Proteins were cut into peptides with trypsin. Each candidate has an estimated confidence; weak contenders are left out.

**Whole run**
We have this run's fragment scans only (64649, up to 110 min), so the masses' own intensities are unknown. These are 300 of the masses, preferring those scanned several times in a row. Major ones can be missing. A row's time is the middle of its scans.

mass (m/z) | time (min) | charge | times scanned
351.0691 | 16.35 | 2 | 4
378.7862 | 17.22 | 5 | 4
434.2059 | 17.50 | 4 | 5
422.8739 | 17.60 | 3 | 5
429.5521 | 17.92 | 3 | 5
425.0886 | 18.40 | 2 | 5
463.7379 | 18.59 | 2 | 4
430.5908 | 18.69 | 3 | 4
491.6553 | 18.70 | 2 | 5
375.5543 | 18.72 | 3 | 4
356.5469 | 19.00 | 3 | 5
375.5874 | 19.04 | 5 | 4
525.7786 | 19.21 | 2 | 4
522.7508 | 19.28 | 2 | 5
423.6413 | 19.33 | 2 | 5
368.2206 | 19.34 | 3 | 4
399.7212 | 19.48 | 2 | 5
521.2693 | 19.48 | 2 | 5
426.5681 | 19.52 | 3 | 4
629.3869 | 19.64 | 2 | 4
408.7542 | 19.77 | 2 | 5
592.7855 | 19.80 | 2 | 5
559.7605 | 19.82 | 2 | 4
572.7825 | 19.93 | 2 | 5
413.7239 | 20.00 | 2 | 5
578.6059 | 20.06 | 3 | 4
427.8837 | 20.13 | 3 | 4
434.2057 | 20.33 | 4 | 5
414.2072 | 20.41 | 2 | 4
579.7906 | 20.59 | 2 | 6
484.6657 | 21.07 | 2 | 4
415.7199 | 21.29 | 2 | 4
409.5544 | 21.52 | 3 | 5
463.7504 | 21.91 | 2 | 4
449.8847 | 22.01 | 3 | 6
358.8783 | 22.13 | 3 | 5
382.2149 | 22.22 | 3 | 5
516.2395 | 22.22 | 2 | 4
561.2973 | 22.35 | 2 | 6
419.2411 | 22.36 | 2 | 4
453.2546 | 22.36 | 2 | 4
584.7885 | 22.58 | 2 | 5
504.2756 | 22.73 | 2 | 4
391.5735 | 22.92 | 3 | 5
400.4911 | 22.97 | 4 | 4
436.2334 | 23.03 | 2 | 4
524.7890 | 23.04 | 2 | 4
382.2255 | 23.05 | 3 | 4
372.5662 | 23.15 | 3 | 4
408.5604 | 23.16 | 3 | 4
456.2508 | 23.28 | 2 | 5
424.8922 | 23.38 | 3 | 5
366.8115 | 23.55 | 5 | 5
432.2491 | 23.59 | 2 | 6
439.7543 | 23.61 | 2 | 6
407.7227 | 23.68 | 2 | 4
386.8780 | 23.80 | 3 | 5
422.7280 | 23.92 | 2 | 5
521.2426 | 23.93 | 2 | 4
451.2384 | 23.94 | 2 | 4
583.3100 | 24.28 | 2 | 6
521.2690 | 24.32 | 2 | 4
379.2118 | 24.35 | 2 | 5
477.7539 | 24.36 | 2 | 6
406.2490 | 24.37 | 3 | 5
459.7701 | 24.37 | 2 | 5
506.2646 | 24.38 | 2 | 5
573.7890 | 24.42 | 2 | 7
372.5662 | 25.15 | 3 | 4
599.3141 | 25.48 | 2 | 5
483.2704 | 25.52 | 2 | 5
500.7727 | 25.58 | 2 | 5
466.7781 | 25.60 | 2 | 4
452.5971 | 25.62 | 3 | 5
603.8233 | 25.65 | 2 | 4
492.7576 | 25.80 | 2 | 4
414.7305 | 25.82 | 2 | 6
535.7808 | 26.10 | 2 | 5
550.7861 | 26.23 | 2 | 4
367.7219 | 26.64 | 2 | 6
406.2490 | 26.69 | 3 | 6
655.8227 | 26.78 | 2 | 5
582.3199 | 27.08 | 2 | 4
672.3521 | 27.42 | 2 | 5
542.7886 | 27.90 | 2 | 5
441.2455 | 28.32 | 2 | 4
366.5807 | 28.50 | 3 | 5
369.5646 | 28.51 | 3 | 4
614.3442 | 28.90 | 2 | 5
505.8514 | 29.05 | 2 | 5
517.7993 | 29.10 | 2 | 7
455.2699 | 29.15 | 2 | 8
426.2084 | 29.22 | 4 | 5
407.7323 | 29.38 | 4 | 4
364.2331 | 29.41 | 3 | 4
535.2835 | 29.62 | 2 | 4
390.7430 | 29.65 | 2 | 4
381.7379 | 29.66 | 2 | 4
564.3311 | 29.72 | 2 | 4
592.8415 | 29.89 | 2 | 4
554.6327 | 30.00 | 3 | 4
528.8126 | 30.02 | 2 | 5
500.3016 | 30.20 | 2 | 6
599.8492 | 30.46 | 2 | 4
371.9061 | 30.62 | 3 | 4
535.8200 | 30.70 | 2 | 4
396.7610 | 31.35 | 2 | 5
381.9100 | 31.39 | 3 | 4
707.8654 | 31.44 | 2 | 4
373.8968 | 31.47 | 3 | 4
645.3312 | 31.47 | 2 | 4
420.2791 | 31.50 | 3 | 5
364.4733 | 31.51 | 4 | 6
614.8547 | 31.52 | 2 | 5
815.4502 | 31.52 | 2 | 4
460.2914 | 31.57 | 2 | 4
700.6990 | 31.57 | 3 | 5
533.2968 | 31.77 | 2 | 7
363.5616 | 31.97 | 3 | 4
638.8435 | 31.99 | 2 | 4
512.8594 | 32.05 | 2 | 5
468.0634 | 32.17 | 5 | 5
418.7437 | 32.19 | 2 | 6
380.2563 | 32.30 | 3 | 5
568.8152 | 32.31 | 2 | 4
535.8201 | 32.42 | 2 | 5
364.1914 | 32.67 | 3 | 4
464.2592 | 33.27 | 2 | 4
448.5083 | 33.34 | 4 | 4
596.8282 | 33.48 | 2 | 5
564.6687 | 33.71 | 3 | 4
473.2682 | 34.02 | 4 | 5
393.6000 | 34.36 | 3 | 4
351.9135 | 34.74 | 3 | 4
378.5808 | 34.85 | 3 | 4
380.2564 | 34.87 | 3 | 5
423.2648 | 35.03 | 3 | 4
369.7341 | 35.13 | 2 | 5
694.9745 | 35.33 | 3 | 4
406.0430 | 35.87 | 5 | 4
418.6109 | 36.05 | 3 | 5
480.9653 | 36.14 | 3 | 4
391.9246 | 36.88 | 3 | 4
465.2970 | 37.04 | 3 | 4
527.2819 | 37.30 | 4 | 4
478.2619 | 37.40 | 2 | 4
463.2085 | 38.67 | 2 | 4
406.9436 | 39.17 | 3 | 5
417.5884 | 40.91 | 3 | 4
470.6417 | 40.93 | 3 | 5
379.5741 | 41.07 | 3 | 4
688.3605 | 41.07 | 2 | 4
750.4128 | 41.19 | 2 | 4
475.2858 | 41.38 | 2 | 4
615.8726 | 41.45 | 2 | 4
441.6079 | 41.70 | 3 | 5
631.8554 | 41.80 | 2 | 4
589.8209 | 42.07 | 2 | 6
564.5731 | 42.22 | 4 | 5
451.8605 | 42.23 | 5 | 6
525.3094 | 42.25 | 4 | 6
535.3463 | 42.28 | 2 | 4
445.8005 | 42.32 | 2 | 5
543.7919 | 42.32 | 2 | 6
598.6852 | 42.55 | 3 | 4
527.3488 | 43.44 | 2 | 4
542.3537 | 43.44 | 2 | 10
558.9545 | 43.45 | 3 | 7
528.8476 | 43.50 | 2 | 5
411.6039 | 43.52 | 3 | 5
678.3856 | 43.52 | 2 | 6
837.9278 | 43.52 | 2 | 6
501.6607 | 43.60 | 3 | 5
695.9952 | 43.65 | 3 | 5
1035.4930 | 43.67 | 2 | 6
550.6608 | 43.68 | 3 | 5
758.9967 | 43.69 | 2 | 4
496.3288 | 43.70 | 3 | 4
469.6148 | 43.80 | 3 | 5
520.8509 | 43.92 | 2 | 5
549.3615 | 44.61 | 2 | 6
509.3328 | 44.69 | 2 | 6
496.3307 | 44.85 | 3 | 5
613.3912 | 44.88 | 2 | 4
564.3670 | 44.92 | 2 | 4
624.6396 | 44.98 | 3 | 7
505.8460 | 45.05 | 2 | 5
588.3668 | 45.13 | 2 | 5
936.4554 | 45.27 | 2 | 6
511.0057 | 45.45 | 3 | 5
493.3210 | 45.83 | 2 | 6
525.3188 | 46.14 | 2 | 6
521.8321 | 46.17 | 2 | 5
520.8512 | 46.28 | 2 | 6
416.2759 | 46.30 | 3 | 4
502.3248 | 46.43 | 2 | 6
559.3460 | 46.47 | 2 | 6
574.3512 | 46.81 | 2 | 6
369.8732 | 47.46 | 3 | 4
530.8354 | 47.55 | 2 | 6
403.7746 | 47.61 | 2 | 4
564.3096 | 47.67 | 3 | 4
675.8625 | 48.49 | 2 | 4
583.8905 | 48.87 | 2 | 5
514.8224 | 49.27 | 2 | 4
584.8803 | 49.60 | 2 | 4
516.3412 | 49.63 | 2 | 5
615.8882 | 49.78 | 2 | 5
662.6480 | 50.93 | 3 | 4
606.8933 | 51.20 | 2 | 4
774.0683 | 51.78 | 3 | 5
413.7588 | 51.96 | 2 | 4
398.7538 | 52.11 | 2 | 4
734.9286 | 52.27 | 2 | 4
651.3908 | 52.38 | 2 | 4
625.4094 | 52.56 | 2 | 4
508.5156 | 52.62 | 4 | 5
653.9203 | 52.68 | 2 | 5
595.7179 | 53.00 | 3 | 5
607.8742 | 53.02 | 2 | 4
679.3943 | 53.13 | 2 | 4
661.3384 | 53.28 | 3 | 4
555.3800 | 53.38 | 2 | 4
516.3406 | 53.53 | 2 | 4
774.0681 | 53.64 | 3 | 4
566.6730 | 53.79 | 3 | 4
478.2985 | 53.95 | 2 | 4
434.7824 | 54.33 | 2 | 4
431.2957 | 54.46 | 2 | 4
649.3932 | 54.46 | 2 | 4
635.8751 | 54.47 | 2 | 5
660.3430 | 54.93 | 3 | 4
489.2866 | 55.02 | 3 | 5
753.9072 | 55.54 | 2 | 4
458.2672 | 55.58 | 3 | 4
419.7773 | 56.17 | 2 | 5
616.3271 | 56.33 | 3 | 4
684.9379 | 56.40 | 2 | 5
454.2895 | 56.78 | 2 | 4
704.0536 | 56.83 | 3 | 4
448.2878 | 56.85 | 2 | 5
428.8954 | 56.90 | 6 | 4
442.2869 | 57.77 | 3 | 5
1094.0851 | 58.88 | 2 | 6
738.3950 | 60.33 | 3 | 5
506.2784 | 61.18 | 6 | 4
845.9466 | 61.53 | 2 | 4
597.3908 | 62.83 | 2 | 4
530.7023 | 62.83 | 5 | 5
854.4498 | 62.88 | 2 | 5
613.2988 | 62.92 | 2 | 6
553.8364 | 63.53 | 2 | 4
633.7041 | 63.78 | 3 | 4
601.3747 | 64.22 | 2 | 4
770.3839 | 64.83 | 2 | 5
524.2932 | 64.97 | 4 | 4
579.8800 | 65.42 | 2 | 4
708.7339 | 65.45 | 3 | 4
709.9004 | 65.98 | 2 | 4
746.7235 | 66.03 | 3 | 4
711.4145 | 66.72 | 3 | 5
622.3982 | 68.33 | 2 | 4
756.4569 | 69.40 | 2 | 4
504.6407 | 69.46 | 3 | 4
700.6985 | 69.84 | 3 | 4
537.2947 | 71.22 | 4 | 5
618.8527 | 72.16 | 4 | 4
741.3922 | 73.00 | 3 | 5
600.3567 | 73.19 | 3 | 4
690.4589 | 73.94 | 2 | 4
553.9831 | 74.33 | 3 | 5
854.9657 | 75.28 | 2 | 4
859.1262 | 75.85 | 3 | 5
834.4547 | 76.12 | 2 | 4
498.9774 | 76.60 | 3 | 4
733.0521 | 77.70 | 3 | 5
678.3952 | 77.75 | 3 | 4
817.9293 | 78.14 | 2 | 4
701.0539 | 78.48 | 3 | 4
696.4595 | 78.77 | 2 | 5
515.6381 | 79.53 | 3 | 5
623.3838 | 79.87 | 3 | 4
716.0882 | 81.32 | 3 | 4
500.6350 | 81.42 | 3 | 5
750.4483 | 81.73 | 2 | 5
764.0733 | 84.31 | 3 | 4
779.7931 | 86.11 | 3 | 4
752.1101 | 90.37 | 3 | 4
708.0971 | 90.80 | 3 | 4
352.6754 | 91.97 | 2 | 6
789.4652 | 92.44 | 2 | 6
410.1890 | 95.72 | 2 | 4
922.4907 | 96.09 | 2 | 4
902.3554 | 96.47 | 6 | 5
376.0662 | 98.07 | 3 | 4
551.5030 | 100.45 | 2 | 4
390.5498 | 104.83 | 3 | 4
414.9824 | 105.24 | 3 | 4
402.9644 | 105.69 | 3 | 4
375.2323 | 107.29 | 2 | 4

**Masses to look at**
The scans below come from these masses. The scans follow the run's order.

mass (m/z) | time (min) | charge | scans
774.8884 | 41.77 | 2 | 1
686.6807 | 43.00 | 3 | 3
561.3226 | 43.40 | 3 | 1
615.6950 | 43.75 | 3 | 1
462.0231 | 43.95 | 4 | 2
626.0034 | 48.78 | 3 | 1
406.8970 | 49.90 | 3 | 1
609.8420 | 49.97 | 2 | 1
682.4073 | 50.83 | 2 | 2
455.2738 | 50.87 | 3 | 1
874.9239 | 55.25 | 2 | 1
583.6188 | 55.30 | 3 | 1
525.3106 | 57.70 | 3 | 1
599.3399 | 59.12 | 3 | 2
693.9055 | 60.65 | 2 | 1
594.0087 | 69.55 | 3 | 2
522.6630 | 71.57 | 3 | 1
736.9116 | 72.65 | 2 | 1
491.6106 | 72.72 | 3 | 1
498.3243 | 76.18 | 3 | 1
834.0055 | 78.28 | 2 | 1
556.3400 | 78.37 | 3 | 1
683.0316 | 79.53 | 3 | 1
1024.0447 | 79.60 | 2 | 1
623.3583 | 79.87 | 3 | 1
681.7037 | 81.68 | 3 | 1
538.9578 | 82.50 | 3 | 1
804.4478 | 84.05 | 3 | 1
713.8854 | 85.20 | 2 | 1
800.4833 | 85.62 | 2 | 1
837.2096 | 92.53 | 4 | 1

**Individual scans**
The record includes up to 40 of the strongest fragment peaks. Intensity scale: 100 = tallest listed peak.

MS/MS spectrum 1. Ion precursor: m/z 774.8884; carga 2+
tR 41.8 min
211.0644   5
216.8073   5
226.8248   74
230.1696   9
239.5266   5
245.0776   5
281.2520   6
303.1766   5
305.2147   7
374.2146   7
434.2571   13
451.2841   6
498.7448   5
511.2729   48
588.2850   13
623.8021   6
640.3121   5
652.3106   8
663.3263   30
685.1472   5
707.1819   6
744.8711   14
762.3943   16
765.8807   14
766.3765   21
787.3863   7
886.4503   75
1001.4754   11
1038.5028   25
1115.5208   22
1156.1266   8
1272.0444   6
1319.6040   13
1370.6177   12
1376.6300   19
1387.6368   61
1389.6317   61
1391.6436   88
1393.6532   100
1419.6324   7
Candidate peptides:
#1 [TMTpro]-ENDVFEHAGAR [secure]
Annotation: 303.1766 = y_3 | 305.2147 = cleaved tag | 374.2146 = y_4 | 434.2571 = b_1 | 511.2729 = y_5 | 588.2850 = b_7^2+ | 623.8021 = b_8^2+ | 640.3121 = y_6 | 652.3106 = b_9^2+ | 663.3263 = b_3 | 762.3943 = b_4 | 765.8807 = p-H2O^2+ | 766.3765 = p-NH3^2+ | 787.3863 = y_7 | 886.4503 = y_8 | 1001.4754 = y_9 | 1038.5028 = b_6 | 1115.5208 = y_10

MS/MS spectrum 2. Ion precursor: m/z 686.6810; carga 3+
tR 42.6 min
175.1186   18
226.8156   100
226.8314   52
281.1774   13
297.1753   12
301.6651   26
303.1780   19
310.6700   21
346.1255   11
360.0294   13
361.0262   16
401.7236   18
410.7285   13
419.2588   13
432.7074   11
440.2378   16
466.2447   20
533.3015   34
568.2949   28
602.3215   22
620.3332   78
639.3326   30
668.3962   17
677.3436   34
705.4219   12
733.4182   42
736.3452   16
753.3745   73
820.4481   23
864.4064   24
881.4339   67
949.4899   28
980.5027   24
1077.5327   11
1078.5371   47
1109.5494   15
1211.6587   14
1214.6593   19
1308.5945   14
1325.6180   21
Candidate peptides:
#1 [TMTpro]-NNSLSQ[Deamidated]EVQNAQHQR [secure]
Annotation: 175.1186 = y_1 | 303.1780 = y_2 | 346.1255 = SQ[Deamidated]E internal | 419.2588 = b_1 | 432.7074 = y_7-NH3^2+ | 440.2378 = y_3 | 533.3015 = b_2 | 568.2949 = y_4 | 602.3215 = b_3-H2O | 620.3332 = b_3 | 639.3326 = y_5 | 705.4219 = a_4 | 733.4182 = b_4 | 736.3452 = y_6-NH3 | 753.3745 = y_6 | 820.4481 = b_5 | 864.4064 = y_7-NH3 | 881.4339 = y_7 | 949.4899 = b_6 | 980.5027 = y_8 | 1078.5371 = b_7 | 1109.5494 = y_9 | 1308.5945 = y_11-NH3 | 1325.6180 = y_11

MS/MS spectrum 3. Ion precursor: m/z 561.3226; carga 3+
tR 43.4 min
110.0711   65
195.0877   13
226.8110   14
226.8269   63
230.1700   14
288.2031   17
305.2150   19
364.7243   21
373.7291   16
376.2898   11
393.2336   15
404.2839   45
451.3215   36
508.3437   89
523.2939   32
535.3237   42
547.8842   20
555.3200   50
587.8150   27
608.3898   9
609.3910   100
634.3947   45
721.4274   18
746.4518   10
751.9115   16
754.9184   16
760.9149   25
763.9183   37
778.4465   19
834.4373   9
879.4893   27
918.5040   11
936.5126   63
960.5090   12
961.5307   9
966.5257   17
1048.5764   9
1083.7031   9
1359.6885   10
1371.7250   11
Candidate peptides:
#1 [TMTpro]-VMVSGTGHTGK[TMTpro] [secure]
Annotation: 110.0711 = immonium H | 195.0877 = GH internal | 305.2150 = cleaved tag | 364.7243 = y_4-H2O^2+ | 373.7291 = y_4^2+ | 376.2898 = a_1 | 393.2336 = y_5-H2O^2+ | 404.2839 = b_1 | 451.3215 = y_1 | 508.3437 = y_2 | 535.3237 = b_2 | 555.3200 = p-H2O^3+ | 587.8150 = b_9^2+ | 609.3910 = y_3 | 634.3947 = b_3 | 721.4274 = b_4 | 746.4518 = y_4 | 778.4465 = b_5 | 879.4893 = b_6 | 918.5040 = b_7-H2O | 936.5126 = b_7 | 1048.5764 = y_8

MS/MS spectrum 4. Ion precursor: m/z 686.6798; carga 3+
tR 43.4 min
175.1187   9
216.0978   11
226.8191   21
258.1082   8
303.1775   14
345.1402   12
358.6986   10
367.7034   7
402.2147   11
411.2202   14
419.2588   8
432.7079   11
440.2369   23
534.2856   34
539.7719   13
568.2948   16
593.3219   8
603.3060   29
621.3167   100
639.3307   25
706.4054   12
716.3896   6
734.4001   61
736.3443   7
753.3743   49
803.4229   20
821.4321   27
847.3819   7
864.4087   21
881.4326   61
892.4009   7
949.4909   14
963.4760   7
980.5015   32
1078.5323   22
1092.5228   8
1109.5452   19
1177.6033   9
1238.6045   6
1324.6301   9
Same precursor as scan 2. A modification may sit on another residue here, which would move the fragments between the two sites. Shared peaks include scan 2's y_2, y_3, y_4, y_5, y_6, y_7, y_8 and y_9.
Candidate peptides:
#1 [TMTpro]-NN[Deamidated]SLSQEVQNAQHQR [probable]
Annotation: 175.1187 = y_1 | 216.0978 = SQ internal | 258.1082 = QE internal | 303.1775 = y_2 | 345.1402 = SQE internal | 419.2588 = b_1 | 432.7079 = y_7-NH3^2+ | 440.2369 = y_3 | 534.2856 = b_2 | 568.2948 = y_4 | 593.3219 = a_3 | 603.3060 = b_3-H2O | 621.3167 = b_3 | 639.3307 = y_5 | 706.4054 = a_4 | 716.3896 = b_4-H2O | 734.4001 = b_4 | 736.3443 = y_6-NH3 | 753.3743 = y_6 | 803.4229 = b_5-H2O | 821.4321 = b_5 | 864.4087 = y_7-NH3 | 881.4326 = y_7 | 949.4909 = b_6 | 963.4760 = y_8-NH3 | 980.5015 = y_8 | 1078.5323 = b_7 | 1092.5228 = y_9-NH3 | 1109.5452 = y_9 | 1177.6033 = b_8 | 1324.6301 = y_11

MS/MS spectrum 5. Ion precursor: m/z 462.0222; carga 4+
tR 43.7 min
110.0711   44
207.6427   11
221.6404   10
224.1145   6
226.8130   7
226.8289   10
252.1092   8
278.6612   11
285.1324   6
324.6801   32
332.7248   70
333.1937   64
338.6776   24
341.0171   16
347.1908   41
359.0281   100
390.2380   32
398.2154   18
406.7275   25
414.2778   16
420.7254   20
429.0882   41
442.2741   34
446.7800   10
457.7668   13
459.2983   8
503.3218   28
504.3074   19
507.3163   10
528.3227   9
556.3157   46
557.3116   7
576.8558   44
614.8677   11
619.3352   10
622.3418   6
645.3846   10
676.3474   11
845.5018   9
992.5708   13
Candidate peptides:
#1 [TMTpro]-HNHFLLN[Deamidated]GK[TMTpro]R [secure]
Annotation: 110.0711 = immonium H | 221.6404 = b_1^2+ | 224.1145 = NH-CO internal | 252.1092 = NH internal | 278.6612 = b_2^2+ | 285.1324 = HF internal | 332.7248 = y_3^2+ | 338.6776 = b_3-NH3^2+ | 347.1908 = b_3^2+ | 390.2380 = y_4^2+ | 398.2154 = HFL internal | 414.2778 = a_1 | 420.7254 = b_4^2+ | 442.2741 = b_1 | 446.7800 = y_5^2+ | 457.7668 = p-NH3^4+ | 503.3218 = y_6^2+ | 528.3227 = a_2 | 556.3157 = b_2 | 576.8558 = y_7^2+ | 645.3846 = y_8^2+ | 676.3474 = b_3-NH3

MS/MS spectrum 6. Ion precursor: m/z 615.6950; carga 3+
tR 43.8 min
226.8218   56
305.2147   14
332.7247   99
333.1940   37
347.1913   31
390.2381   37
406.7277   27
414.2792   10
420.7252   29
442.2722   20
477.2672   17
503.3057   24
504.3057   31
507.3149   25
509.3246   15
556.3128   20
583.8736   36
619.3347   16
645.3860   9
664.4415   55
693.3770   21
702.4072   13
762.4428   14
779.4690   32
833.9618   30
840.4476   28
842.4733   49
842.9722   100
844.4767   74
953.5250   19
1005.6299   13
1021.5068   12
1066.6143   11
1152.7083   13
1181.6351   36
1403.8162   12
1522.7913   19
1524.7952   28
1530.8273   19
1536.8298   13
The same neutral mass as scan 5, at another charge and at about the same time. The peaks in common include that scan's b_1, b_2, b_3^2+, b_4^2+, y_3^2+, y_4^2+ and y_8^2+.
Candidate peptides:
#1 [TMTpro]-HNHFLLN[Deamidated]GK[TMTpro]R [secure]
Annotation: 305.2147 = cleaved tag | 332.7247 = y_3^2+ | 347.1913 = b_3^2+ | 390.2381 = y_4^2+ | 414.2792 = a_1 | 420.7252 = b_4^2+ | 442.2722 = b_1 | 477.2672 = b_5^2+ | 556.3128 = b_2 | 645.3860 = y_8^2+ | 664.4415 = y_3 | 693.3770 = b_3 | 702.4072 = y_9^2+ | 762.4428 = y_4-NH3 | 779.4690 = y_4 | 840.4476 = b_4 | 953.5250 = b_5 | 1005.6299 = y_6 | 1066.6143 = b_6 | 1152.7083 = y_7 | 1181.6351 = b_7 | 1403.8162 = y_9

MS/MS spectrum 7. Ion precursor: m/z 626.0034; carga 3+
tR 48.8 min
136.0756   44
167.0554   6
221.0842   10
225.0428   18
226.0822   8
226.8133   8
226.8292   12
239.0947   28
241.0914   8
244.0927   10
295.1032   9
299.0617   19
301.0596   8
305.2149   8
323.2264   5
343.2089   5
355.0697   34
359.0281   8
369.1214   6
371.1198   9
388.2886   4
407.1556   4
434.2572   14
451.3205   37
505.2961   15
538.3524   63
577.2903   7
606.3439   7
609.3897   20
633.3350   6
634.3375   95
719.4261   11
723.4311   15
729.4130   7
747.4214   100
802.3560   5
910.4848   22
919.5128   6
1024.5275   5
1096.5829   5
Candidate peptides:
#1 [TMTpro]-EAEIYNENASK[TMTpro] [secure]
Annotation: 136.0756 = immonium Y | 226.0822 = NE-H2O internal | 244.0927 = NE internal | 305.2149 = cleaved tag | 407.1556 = YNE internal | 434.2572 = b_1 | 451.3205 = y_1 | 505.2961 = b_2 | 538.3524 = y_2 | 606.3439 = a_3 | 609.3897 = y_3 | 634.3375 = b_3 | 719.4261 = a_4 | 723.4311 = y_4 | 729.4130 = b_4-H2O | 747.4214 = b_4 | 910.4848 = b_5 | 1024.5275 = b_6

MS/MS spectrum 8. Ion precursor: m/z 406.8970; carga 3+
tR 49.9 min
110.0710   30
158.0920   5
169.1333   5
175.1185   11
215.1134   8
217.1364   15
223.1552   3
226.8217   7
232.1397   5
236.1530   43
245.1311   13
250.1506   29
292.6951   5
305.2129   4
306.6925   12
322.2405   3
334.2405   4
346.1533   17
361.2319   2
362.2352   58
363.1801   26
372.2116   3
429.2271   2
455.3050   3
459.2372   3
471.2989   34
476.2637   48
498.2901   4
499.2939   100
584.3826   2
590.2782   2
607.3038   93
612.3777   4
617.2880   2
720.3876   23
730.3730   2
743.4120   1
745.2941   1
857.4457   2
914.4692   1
Candidate peptides:
#1 [TMTpro]-GHIMIMGR [secure]
Annotation: 110.0710 = immonium H | 158.0920 = y_1-NH3 | 175.1185 = y_1 | 215.1134 = y_2-NH3 | 217.1364 = IM-CO internal | 232.1397 = y_2 | 245.1311 = IM internal | 250.1506 = b_2^2+ | 305.2129 = cleaved tag | 306.6925 = b_3^2+ | 334.2405 = a_1 | 346.1533 = y_3-NH3 | 362.2352 = b_1 | 363.1801 = y_3 | 372.2116 = b_4^2+ | 429.2271 = y_7^2+ | 459.2372 = y_4-NH3 | 471.2989 = a_2 | 476.2637 = y_4 | 499.2939 = b_2 | 584.3826 = a_3 | 590.2782 = y_5-NH3 | 607.3038 = y_5 | 612.3777 = b_3 | 720.3876 = y_6 | 743.4120 = b_4 | 857.4457 = y_7

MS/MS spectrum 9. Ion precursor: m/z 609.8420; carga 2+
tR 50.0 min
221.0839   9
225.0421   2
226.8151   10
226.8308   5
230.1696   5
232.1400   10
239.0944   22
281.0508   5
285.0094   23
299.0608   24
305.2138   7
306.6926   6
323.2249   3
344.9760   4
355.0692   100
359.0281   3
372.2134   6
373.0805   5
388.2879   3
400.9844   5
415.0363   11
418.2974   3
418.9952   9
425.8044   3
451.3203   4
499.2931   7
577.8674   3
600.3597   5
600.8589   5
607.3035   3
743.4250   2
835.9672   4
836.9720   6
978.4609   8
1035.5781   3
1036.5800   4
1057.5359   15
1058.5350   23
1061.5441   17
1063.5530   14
Same neutral mass as scan 8, in a different charge state and at about the same time. Shared peaks include that scan's b_2, b_4, b_4^2+, y_2 and y_5.
Candidate peptides:
#1 [TMTpro]-GHIMIMGR [probable]
Annotation: 232.1400 = y_2 | 305.2138 = cleaved tag | 372.2134 = b_4^2+ | 499.2931 = b_2 | 607.3035 = y_5 | 743.4250 = b_4

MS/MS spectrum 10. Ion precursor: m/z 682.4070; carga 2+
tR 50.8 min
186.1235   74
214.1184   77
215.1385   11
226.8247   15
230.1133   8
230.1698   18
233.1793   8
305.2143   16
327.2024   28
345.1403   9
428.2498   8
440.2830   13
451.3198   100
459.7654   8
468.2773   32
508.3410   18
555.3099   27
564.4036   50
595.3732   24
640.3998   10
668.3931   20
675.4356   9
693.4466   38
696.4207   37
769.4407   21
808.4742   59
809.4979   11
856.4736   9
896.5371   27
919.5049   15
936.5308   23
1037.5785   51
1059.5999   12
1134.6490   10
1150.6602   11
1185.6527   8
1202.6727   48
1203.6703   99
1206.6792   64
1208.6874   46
Candidate peptides:
#1 [TMTpro]-YSITSGK[TMTpro] [secure]
Annotation: 305.2143 = cleaved tag | 440.2830 = a_1 | 451.3198 = y_1 | 468.2773 = b_1 | 508.3410 = y_2 | 555.3099 = b_2 | 595.3732 = y_3 | 640.3998 = a_3 | 668.3931 = b_3 | 696.4207 = y_4 | 769.4407 = b_4 | 809.4979 = y_5 | 856.4736 = b_5 | 896.5371 = y_6

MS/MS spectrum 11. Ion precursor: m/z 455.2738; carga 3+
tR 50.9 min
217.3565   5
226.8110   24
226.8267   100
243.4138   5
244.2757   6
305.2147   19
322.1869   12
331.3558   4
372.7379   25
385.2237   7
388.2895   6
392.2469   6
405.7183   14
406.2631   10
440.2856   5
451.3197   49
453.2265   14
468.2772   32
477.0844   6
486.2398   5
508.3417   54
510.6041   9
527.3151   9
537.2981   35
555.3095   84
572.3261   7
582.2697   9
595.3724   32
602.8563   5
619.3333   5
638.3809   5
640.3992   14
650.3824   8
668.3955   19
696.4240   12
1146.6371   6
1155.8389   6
Same neutral mass as scan 10, in a different charge state and at about the same time. Shared peaks include that scan's b_1, b_2, b_3, y_1, y_2, y_3 and y_4.
Candidate peptides:
#1 [TMTpro]-YSITSGK[TMTpro] [secure]
Annotation: 305.2147 = cleaved tag | 440.2856 = a_1 | 451.3197 = y_1 | 468.2772 = b_1 | 508.3417 = y_2 | 527.3151 = a_2 | 537.2981 = b_2-H2O | 555.3095 = b_2 | 595.3724 = y_3 | 640.3992 = a_3 | 650.3824 = b_3-H2O | 668.3955 = b_3 | 696.4240 = y_4

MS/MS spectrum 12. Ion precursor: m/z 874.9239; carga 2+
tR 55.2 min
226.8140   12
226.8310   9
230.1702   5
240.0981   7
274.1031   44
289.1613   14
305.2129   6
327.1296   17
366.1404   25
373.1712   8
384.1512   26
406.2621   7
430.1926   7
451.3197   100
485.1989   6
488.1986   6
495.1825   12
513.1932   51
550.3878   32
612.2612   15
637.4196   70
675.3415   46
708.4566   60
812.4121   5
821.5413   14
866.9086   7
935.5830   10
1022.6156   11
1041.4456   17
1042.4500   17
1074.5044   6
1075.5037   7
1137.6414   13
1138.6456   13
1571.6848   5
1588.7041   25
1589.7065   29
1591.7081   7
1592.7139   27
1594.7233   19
Candidate peptides:
#1 [TMTpro]-TYNEFDGSLENR [probable]
Annotation: 289.1613 = y_2 | 305.2129 = cleaved tag | 406.2621 = b_1 | 675.3415 = y_6 | 812.4121 = b_4 | 1074.5044 = b_6 | 1075.5037 = b_6 M+1

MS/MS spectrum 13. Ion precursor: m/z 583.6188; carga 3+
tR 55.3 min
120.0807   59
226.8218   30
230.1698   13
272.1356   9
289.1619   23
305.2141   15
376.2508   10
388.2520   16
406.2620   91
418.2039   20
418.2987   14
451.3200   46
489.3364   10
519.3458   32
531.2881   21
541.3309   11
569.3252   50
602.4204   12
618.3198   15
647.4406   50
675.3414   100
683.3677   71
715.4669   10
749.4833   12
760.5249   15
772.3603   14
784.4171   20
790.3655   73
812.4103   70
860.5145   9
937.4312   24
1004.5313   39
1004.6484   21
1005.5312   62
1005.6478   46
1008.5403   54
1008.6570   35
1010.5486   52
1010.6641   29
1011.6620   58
The same neutral mass as scan 12, in a different charge state and at about the same time. Recurring here: that scan's b_1, b_4, y_2 and y_6.
Candidate peptides:
#1 [TMTpro]-TYNEFDGSLENR [secure]
Annotation: 120.0807 = immonium F | 272.1356 = y_2-NH3 | 289.1619 = y_2 | 305.2141 = cleaved tag | 406.2620 = b_1 | 418.2039 = y_3 | 531.2881 = y_4 | 541.3309 = a_2 | 569.3252 = b_2 | 618.3198 = y_5 | 675.3414 = y_6 | 683.3677 = b_3 | 772.3603 = y_7-H2O | 784.4171 = a_4 | 790.3655 = y_7 | 812.4103 = b_4 | 937.4312 = y_8

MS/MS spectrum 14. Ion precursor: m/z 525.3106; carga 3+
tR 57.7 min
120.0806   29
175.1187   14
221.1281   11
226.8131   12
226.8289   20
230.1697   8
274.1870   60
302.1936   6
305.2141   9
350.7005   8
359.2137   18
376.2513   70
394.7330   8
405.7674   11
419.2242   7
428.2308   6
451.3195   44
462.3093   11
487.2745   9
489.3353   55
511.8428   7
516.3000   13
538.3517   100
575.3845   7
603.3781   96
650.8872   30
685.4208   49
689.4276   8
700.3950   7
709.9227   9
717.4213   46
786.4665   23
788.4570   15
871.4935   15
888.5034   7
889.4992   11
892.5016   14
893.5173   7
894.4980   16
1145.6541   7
Candidate peptides:
#1 [TMTpro]-ALNNATFSK[TMTpro] [secure]
Annotation: 120.0806 = immonium F | 305.2141 = cleaved tag | 376.2513 = b_1 | 451.3195 = y_1 | 489.3353 = b_2 | 538.3517 = y_2 | 575.3845 = a_3 | 603.3781 = b_3 | 685.4208 = y_3 | 689.4276 = a_4 | 700.3950 = b_4-NH3 | 717.4213 = b_4 | 786.4665 = y_4 | 788.4570 = b_5 | 871.4935 = b_6-H2O | 889.4992 = b_6

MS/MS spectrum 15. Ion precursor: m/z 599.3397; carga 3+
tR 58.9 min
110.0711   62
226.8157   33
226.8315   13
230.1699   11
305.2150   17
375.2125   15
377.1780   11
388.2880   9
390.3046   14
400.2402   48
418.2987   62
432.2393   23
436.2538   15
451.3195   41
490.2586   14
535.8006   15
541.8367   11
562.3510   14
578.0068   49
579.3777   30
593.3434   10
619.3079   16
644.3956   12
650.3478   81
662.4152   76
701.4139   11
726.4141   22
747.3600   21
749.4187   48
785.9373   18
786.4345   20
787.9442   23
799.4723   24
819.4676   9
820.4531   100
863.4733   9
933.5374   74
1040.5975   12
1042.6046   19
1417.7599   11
Candidate peptides:
#1 [TMTpro]-MVDVALHM[Oxidation]QK[TMTpro] [secure]
Annotation: 110.0711 = immonium H | 305.2150 = cleaved tag | 400.2402 = y_4-CH4SO^2+ | 432.2393 = y_4^2+ | 436.2538 = b_1 | 451.3195 = y_1 | 535.8006 = b_7^2+ | 562.3510 = y_2-NH3 | 578.0068 = p-CH4SO^3+ | 579.3777 = y_2 | 650.3478 = b_3 | 662.4152 = y_3-CH4SO | 726.4141 = y_3 | 749.4187 = b_4 | 799.4723 = y_4-CH4SO | 820.4531 = b_5 | 863.4733 = y_4 | 933.5374 = b_6

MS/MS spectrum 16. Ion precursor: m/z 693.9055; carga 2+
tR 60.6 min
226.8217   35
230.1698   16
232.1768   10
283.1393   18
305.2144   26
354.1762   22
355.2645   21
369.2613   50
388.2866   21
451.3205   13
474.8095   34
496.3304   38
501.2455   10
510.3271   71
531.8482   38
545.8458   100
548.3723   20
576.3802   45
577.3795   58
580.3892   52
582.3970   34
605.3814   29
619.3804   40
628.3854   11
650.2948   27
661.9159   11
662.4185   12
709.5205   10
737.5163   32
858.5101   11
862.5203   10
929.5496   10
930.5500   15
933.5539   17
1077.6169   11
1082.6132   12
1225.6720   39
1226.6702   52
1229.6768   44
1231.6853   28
Candidate peptides: unidentified

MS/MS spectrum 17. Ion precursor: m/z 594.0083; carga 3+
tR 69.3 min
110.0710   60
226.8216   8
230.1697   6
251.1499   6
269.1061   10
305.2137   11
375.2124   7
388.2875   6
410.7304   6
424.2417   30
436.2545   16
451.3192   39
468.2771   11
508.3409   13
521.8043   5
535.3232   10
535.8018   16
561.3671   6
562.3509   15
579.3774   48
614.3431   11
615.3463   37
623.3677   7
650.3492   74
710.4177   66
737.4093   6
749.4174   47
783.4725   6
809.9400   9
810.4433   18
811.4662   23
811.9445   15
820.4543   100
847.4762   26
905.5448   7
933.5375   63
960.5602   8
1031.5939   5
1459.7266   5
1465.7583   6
Compared with scan 15, this peptide measures about 15.99 Da lighter. The peaks in common include that scan's b_1, b_3, b_4, b_5, b_6, b_7^2+, y_1 and y_2. Shifted by that mass, divided by the ion's charge: that scan's y_3 to 710.4177, y_4 to 847.4762, y_4^2+ to 424.2417.
Candidate peptides:
#1 [TMTpro]-MVDVALHMQK[TMTpro] [secure]
Annotation: 110.0710 = immonium H | 251.1499 = LH internal | 269.1061 = HM internal | 305.2137 = cleaved tag | 424.2417 = y_4^2+ | 436.2545 = b_1 | 451.3192 = y_1 | 535.3232 = b_2 | 535.8018 = b_7^2+ | 561.3671 = y_2-H2O | 562.3509 = y_2-NH3 | 579.3774 = y_2 | 614.3431 = y_8-H2O^2+ | 650.3492 = b_3 | 710.4177 = y_3 | 749.4174 = b_4 | 820.4543 = b_5 | 847.4762 = y_4 | 905.5448 = a_6 | 933.5375 = b_6 | 960.5602 = y_5 | 1031.5939 = y_6

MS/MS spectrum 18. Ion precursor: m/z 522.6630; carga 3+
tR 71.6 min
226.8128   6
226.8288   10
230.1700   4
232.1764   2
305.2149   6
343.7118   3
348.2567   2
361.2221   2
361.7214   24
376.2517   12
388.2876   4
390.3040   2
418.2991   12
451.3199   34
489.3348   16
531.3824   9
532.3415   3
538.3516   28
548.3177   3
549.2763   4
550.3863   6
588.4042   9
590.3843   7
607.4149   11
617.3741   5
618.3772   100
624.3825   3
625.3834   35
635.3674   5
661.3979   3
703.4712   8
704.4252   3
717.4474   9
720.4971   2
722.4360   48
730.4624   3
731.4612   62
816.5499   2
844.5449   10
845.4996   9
Candidate peptides:
#1 [TMTpro]-ALEIIPSSK[TMTpro] [secure]
Annotation: 305.2149 = cleaved tag | 348.2567 = a_1 | 361.7214 = y_4^2+ | 376.2517 = b_1 | 451.3199 = y_1 | 489.3348 = b_2 | 538.3516 = y_2 | 590.3843 = a_3 | 618.3772 = b_3 | 625.3834 = y_3 | 703.4712 = a_4 | 704.4252 = y_4-H2O | 722.4360 = y_4 | 731.4612 = b_4 | 816.5499 = a_5 | 844.5449 = b_5

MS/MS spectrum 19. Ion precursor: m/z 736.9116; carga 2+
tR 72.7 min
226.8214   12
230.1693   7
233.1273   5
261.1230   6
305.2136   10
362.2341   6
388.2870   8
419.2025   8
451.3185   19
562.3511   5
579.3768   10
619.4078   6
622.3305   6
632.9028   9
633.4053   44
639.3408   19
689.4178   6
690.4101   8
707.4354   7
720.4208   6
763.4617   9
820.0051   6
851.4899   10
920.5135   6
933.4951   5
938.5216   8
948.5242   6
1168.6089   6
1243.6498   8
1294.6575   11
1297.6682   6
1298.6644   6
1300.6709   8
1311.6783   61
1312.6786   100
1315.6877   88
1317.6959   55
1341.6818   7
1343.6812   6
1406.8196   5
Candidate peptides:
#1 [TMTpro]-GYNVLSVNFR [probable]
Annotation: 305.2136 = cleaved tag | 362.2341 = b_1 | 419.2025 = y_3-NH3 | 622.3305 = y_5 | 639.3408 = b_3 | 851.4899 = b_5 | 920.5135 = b_6-H2O | 938.5216 = b_6 | 948.5242 = y_8

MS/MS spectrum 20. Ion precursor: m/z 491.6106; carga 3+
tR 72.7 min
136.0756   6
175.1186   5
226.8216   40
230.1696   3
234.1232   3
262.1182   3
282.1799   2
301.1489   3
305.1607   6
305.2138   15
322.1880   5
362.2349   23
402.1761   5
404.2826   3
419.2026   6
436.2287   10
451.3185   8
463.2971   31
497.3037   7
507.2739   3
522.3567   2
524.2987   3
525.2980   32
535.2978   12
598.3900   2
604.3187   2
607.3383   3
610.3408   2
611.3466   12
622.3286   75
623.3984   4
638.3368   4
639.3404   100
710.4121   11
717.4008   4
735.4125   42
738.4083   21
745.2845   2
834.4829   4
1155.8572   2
Same neutral mass as scan 19, in a different charge state and at about the same time. The peaks in common include scan 19's b_1, b_3 and y_5.
Candidate peptides:
#1 [TMTpro]-GYNVLSVNFR [secure]
Annotation: 136.0756 = immonium Y | 175.1186 = y_1 | 234.1232 = NF-CO internal | 262.1182 = NF internal | 301.1489 = SVN internal | 305.1607 = y_2-NH3 | 305.2138 = cleaved tag | 322.1880 = y_2 | 362.2349 = b_1 | 419.2026 = y_3-NH3 | 436.2287 = y_3 | 497.3037 = a_2 | 525.2980 = b_2 | 535.2978 = y_4 | 604.3187 = y_5-H2O | 611.3466 = a_3 | 622.3286 = y_5 | 639.3404 = b_3 | 710.4121 = a_4 | 717.4008 = y_6-H2O | 735.4125 = y_6 | 738.4083 = b_4 | 834.4829 = y_7

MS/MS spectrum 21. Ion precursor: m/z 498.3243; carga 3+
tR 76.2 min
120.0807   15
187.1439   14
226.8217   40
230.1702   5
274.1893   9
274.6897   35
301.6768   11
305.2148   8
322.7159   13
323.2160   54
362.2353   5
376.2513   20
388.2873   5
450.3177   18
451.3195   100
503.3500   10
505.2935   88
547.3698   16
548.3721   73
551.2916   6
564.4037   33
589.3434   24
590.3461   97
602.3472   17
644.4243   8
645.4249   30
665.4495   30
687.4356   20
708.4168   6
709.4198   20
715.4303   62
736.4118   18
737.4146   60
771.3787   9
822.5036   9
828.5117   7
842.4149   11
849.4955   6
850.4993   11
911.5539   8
Candidate peptides:
#1 [TMTpro]-AEPLLTLK[TMTpro] [secure]
Annotation: 274.1893 = y_2-NH3^2+ | 305.2148 = cleaved tag | 376.2513 = b_1 | 451.3195 = y_1 | 505.2935 = b_2 | 564.4037 = y_2 | 602.3472 = b_3 | 665.4495 = y_3 | 687.4356 = a_4 | 715.4303 = b_4 | 828.5117 = b_5 | 911.5539 = b_6-H2O
Probably co-isolated: [TMTpro]-GLDFIPPK[TMTpro] [z=3] - 548.3721 = y_2 | 590.3461 = b_3 | 645.4249 = y_3 | 737.4146 = b_4 | 850.4993 = b_5

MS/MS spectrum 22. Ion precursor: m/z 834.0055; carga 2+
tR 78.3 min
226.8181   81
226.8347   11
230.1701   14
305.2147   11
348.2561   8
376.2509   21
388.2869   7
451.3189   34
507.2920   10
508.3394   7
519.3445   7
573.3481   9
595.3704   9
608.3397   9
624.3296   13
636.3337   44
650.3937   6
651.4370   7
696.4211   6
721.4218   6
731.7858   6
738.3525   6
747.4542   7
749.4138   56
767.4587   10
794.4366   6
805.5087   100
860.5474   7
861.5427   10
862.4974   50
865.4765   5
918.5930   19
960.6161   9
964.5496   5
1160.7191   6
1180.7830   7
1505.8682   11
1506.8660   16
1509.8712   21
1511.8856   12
Candidate peptides:
#1 [TMTpro]-AMEILPGSLK[TMTpro] [secure]
Annotation: 305.2147 = cleaved tag | 348.2561 = a_1 | 376.2509 = b_1 | 451.3189 = y_1 | 507.2920 = b_2 | 608.3397 = a_3 | 636.3337 = b_3 | 651.4370 = y_3 | 721.4218 = a_4 | 749.4138 = b_4 | 805.5087 = y_5 | 862.4974 = b_5 | 918.5930 = y_6 | 1160.7191 = y_8

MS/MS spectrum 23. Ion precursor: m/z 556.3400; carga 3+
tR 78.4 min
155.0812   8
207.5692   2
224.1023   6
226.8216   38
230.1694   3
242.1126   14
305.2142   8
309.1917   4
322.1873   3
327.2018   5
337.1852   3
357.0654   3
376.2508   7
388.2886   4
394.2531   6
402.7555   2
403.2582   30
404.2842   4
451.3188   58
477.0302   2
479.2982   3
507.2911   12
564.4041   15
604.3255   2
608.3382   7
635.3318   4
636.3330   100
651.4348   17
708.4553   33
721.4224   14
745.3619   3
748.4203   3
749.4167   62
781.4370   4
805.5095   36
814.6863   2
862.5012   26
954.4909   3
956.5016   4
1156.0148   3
Same neutral mass as scan 22, in a different charge state and at about the same time. Shared peaks include that scan's b_1, b_2, b_3, b_4, b_5, y_1, y_3 and y_5.
Candidate peptides:
#1 [TMTpro]-AMEILPGSLK[TMTpro] [secure]
Annotation: 155.0812 = PG internal | 224.1023 = PGS-H2O internal | 242.1126 = PGS internal | 305.2142 = cleaved tag | 376.2508 = b_1 | 394.2531 = y_5-H2O^2+ | 403.2582 = y_5^2+ | 451.3188 = y_1 | 479.2982 = a_2 | 507.2911 = b_2 | 564.4041 = y_2 | 608.3382 = a_3 | 636.3330 = b_3 | 651.4348 = y_3 | 708.4553 = y_4 | 721.4224 = a_4 | 749.4167 = b_4 | 805.5095 = y_5 | 862.5012 = b_5

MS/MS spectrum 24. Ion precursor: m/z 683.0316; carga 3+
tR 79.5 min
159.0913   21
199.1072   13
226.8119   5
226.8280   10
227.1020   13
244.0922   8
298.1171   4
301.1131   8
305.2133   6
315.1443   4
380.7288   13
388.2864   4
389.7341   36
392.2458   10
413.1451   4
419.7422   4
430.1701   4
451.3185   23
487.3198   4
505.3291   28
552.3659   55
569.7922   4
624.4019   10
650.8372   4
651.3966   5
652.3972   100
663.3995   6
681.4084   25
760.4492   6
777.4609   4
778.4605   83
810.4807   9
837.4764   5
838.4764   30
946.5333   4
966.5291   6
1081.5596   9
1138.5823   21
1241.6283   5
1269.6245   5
Candidate peptides:
#1 [TMTpro]-SLFWQDGMPETK[TMTpro] [secure]
Annotation: 159.0913 = immonium W | 199.1072 = PE-CO internal | 227.1020 = PE internal | 244.0922 = QD internal | 301.1131 = QDG internal | 305.2133 = cleaved tag | 315.1443 = WQ internal | 380.7288 = y_4-H2O^2+ | 389.7341 = y_4^2+ | 392.2458 = b_1 | 430.1701 = WQD internal | 451.3185 = y_1 | 487.3198 = b_2-H2O | 505.3291 = b_2 | 552.3659 = y_2 | 624.4019 = a_3 | 652.3972 = b_3 | 663.3995 = y_3-H2O | 681.4084 = y_3 | 760.4492 = y_4-H2O | 778.4605 = y_4 | 810.4807 = a_4 | 838.4764 = b_4 | 966.5291 = b_5 | 1081.5596 = b_6 | 1138.5823 = b_7 | 1241.6283 = a_8 | 1269.6245 = b_8

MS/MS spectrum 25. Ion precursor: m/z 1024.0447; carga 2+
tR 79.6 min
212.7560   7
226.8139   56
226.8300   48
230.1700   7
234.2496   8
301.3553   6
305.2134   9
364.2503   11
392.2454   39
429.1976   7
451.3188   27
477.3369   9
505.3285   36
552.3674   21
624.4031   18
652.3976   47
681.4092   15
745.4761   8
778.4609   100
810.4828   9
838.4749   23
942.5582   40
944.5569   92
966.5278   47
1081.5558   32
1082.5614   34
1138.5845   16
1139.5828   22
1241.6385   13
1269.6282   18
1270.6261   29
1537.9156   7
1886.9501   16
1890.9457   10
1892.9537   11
Same neutral mass as scan 24, at another charge and at about the same time. Recurring here: scan 24's b_5, b_6, b_7, b_8, y_1, y_2, y_3 and y_4.
Candidate peptides:
#1 [TMTpro]-SLFWQDGMPETK[TMTpro] [secure]
Annotation: 305.2134 = cleaved tag | 364.2503 = a_1 | 392.2454 = b_1 | 451.3188 = y_1 | 477.3369 = a_2 | 505.3285 = b_2 | 552.3674 = y_2 | 624.4031 = a_3 | 652.3976 = b_3 | 681.4092 = y_3 | 778.4609 = y_4 | 810.4828 = a_4 | 838.4749 = b_4 | 966.5278 = b_5 | 1081.5558 = b_6 | 1082.5614 = b_6 M+1 | 1138.5845 = b_7 | 1139.5828 = b_7 M+1 | 1269.6282 = b_8

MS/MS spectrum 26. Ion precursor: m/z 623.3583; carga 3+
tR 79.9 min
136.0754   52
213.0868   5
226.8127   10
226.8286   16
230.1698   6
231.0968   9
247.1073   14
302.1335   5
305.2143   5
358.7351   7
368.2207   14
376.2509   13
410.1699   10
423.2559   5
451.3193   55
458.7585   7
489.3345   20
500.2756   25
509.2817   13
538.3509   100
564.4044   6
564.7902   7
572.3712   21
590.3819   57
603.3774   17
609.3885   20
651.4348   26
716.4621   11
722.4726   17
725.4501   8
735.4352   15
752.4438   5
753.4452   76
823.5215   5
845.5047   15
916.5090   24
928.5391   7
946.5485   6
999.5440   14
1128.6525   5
Candidate peptides:
#1 [TMTpro]-ALTYYTEALSK[TMTpro] [secure]
Annotation: 136.0754 = immonium Y | 213.0868 = TE-H2O internal | 231.0968 = TE internal | 302.1335 = TEA internal | 305.2143 = cleaved tag | 376.2509 = b_1 | 451.3193 = y_1 | 489.3345 = b_2 | 538.3509 = y_2 | 572.3712 = b_3-H2O | 590.3819 = b_3 | 651.4348 = y_3 | 722.4726 = y_4 | 725.4501 = a_4 | 735.4352 = b_4-H2O | 753.4452 = b_4 | 916.5090 = b_5 | 999.5440 = b_6-H2O
Probably co-isolated: [TMTpro]-INALETVTIASK[TMTpro] [z=3] - 603.3774 = b_3 | 609.3885 = y_3 | 716.4621 = b_4 | 823.5215 = y_5 | 845.5047 = b_5 | 946.5485 = b_6

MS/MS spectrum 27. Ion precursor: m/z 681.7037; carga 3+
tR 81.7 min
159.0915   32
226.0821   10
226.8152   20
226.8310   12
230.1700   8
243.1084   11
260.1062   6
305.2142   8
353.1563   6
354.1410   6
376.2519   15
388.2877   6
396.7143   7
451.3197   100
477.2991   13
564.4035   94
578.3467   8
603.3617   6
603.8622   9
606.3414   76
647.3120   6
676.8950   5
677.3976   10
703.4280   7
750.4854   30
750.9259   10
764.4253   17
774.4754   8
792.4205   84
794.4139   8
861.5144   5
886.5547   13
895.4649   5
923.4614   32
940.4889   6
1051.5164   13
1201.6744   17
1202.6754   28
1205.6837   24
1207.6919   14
Candidate peptides:
#1 [TMTpro]-ATEWMQNQWLK[TMTpro] [secure]
Annotation: 159.0915 = immonium W | 243.1084 = QN internal | 260.1062 = MQ internal | 305.2142 = cleaved tag | 376.2519 = b_1 | 451.3197 = y_1 | 477.2991 = b_2 | 564.4035 = y_2 | 578.3467 = a_3 | 606.3414 = b_3 | 750.4854 = y_3 | 764.4253 = a_4 | 792.4205 = b_4 | 861.5144 = y_4-NH3 | 895.4649 = a_5 | 923.4614 = b_5 | 1051.5164 = b_6

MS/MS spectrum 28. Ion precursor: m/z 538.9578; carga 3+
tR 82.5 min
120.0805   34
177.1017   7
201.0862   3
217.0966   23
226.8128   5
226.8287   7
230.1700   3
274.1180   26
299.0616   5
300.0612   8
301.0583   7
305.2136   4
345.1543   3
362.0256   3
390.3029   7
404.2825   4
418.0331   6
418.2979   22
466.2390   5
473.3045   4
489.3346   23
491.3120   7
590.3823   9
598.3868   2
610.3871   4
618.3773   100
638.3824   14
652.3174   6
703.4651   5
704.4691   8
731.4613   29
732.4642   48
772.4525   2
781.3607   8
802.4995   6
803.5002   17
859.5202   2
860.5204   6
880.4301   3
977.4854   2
Candidate peptides:
#1 [TMTpro]-VSFPVEWGAYR [secure]
Annotation: 120.0805 = immonium F | 305.2136 = cleaved tag | 404.2825 = b_1 | 466.2390 = y_4 | 473.3045 = b_2-H2O | 491.3120 = b_2 | 610.3871 = a_3 | 638.3824 = b_3 | 652.3174 = y_5 | 781.3607 = y_6 | 880.4301 = y_7 | 977.4854 = y_8

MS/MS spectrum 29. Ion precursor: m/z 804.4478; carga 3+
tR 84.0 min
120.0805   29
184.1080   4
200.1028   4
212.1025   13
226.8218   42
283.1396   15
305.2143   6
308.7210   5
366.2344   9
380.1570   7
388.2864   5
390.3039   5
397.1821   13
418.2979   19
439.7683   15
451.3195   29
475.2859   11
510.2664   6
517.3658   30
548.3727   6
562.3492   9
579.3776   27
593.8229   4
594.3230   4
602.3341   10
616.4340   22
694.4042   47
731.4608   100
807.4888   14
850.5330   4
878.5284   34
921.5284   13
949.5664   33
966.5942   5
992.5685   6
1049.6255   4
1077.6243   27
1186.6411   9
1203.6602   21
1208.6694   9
Candidate peptides:
#1 [TMTpro]-LVVDFAQMPNANIDQK[TMTpro] [secure]
Annotation: 120.0805 = immonium F | 184.1080 = PN-CO internal | 200.1028 = AQ internal | 212.1025 = PN internal | 283.1396 = PNA internal | 305.2143 = cleaved tag | 390.3039 = a_1 | 397.1821 = PNAN internal | 418.2979 = b_1 | 451.3195 = y_1 | 510.2664 = PNANI internal | 517.3658 = b_2 | 562.3492 = y_2-NH3 | 579.3776 = y_2 | 593.8229 = y_8-NH3^2+ | 594.3230 = y_8-NH3^2+ M+1 | 602.3341 = y_8^2+ | 616.4340 = b_3 | 694.4042 = y_3 | 731.4608 = b_4 | 807.4888 = y_4 | 850.5330 = a_5 | 878.5284 = b_5 | 921.5284 = y_5 | 949.5664 = b_6 | 992.5685 = y_6 | 1049.6255 = a_7 | 1077.6243 = b_7 | 1186.6411 = y_8-NH3 | 1203.6602 = y_8 | 1208.6694 = b_8

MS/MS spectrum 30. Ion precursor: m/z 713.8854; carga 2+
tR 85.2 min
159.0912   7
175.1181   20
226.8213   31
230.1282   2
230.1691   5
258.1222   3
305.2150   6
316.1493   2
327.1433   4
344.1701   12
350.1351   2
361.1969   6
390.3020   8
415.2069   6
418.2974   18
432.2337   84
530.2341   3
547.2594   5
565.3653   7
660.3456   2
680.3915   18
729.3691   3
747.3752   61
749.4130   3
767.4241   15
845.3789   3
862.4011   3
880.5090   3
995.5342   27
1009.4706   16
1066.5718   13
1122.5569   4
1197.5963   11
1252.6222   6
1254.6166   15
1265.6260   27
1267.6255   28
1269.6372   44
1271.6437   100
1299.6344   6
Candidate peptides:
#1 [TMTpro]-LFDSIDAWR [secure]
Annotation: 159.0912 = immonium W | 175.1181 = y_1 | 230.1282 = AW-CO internal | 258.1222 = AW internal | 305.2150 = cleaved tag | 316.1493 = DSI internal | 344.1701 = y_2-NH3 | 350.1351 = FDS internal | 361.1969 = y_2 | 390.3020 = a_1 | 415.2069 = y_3-NH3 | 418.2974 = b_1 | 432.2337 = y_3 | 530.2341 = y_4-NH3 | 547.2594 = y_4 | 565.3653 = b_2 | 660.3456 = y_5 | 680.3915 = b_3 | 729.3691 = y_6-H2O | 747.3752 = y_6 | 749.4130 = b_4-H2O | 767.4241 = b_4 | 845.3789 = y_7-NH3 | 862.4011 = y_7 | 880.5090 = b_5 | 995.5342 = b_6 | 1009.4706 = y_8 | 1066.5718 = b_7

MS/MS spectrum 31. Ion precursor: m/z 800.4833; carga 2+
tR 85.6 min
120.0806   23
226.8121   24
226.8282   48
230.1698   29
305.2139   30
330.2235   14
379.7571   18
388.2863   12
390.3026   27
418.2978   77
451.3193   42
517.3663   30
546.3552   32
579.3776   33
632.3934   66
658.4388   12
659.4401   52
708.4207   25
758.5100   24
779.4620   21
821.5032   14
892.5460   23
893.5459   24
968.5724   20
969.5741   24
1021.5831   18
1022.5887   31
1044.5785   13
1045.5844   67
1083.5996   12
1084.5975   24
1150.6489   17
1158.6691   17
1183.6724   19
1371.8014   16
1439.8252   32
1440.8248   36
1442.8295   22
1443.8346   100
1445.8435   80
Candidate peptides:
#1 [TMTpro]-LVDFLEQK[TMTpro] [secure]
Annotation: 120.0806 = immonium F | 305.2139 = cleaved tag | 390.3026 = a_1 | 418.2978 = b_1 | 451.3193 = y_1 | 517.3663 = b_2 | 579.3776 = y_2 | 632.3934 = b_3 | 708.4207 = y_3 | 779.4620 = b_4 | 821.5032 = y_4 | 892.5460 = b_5 | 893.5459 = b_5 M+1 | 968.5724 = y_5 | 969.5741 = y_5 M+1 | 1021.5831 = b_6 | 1083.5996 = y_6

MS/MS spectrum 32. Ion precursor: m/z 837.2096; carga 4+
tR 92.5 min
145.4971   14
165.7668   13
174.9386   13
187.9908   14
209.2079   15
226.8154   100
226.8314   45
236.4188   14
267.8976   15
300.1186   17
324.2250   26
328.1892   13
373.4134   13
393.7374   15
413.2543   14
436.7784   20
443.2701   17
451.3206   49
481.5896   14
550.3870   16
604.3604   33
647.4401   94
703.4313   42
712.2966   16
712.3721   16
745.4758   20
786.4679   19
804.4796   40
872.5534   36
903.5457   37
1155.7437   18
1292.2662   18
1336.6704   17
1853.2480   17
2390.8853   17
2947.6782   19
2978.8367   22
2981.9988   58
Candidate peptides:
#1 [TMTpro]-GELVTVSETLQQILENHDYPQPVK[TMTpro] [probable]
Annotation: 324.2250 = y_3^2+ | 436.7784 = y_5^2+ | 451.3206 = y_1 | 550.3870 = y_2 | 604.3604 = b_3 | 647.4401 = y_3 | 703.4313 = b_4 | 786.4679 = b_5-H2O | 804.4796 = b_5 | 872.5534 = y_5 | 903.5457 = b_6

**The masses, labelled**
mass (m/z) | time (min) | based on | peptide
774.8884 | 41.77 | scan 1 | [TMTpro]-ENDVFEHAGAR
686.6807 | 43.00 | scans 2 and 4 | [TMTpro]-NNSLSQ[Deamidated]EVQNAQHQR
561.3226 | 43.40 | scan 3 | [TMTpro]-VMVSGTGHTGK[TMTpro]
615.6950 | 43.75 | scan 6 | [TMTpro]-HNHFLLN[Deamidated]GK[TMTpro]R
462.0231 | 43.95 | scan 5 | [TMTpro]-HNHFLLN[Deamidated]GK[TMTpro]R
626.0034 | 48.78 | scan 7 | [TMTpro]-EAEIYNENASK[TMTpro]
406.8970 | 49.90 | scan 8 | [TMTpro]-GHIMIMGR
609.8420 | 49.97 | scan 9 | [TMTpro]-GHIMIMGR
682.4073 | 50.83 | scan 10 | [TMTpro]-YSITSGK[TMTpro]
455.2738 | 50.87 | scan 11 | [TMTpro]-YSITSGK[TMTpro]
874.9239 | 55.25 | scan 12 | [TMTpro]-TYNEFDGSLENR
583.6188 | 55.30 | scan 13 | [TMTpro]-TYNEFDGSLENR
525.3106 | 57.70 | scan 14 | [TMTpro]-ALNNATFSK[TMTpro]
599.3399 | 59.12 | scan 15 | [TMTpro]-MVDVALHM[Oxidation]QK[TMTpro]
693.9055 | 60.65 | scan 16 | not assigned
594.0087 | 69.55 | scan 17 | [TMTpro]-MVDVALHMQK[TMTpro]
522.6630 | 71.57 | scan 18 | [TMTpro]-ALEIIPSSK[TMTpro]
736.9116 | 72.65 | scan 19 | [TMTpro]-GYNVLSVNFR
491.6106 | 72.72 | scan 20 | [TMTpro]-GYNVLSVNFR
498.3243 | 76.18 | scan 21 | [TMTpro]-AEPLLTLK[TMTpro]
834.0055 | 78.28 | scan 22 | [TMTpro]-AMEILPGSLK[TMTpro]
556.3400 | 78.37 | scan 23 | [TMTpro]-AMEILPGSLK[TMTpro]
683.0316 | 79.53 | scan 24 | [TMTpro]-SLFWQDGMPETK[TMTpro]
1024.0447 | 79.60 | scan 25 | [TMTpro]-SLFWQDGMPETK[TMTpro]
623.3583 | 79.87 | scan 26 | [TMTpro]-ALTYYTEALSK[TMTpro]
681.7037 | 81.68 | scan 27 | [TMTpro]-ATEWMQNQWLK[TMTpro]
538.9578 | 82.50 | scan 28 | [TMTpro]-VSFPVEWGAYR
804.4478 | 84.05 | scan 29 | [TMTpro]-LVVDFAQMPNANIDQK[TMTpro]
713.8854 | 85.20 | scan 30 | [TMTpro]-LFDSIDAWR
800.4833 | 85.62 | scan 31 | [TMTpro]-LVDFLEQK[TMTpro]
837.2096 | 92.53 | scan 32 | [TMTpro]-GELVTVSETLQQILENHDYPQPVK[TMTpro]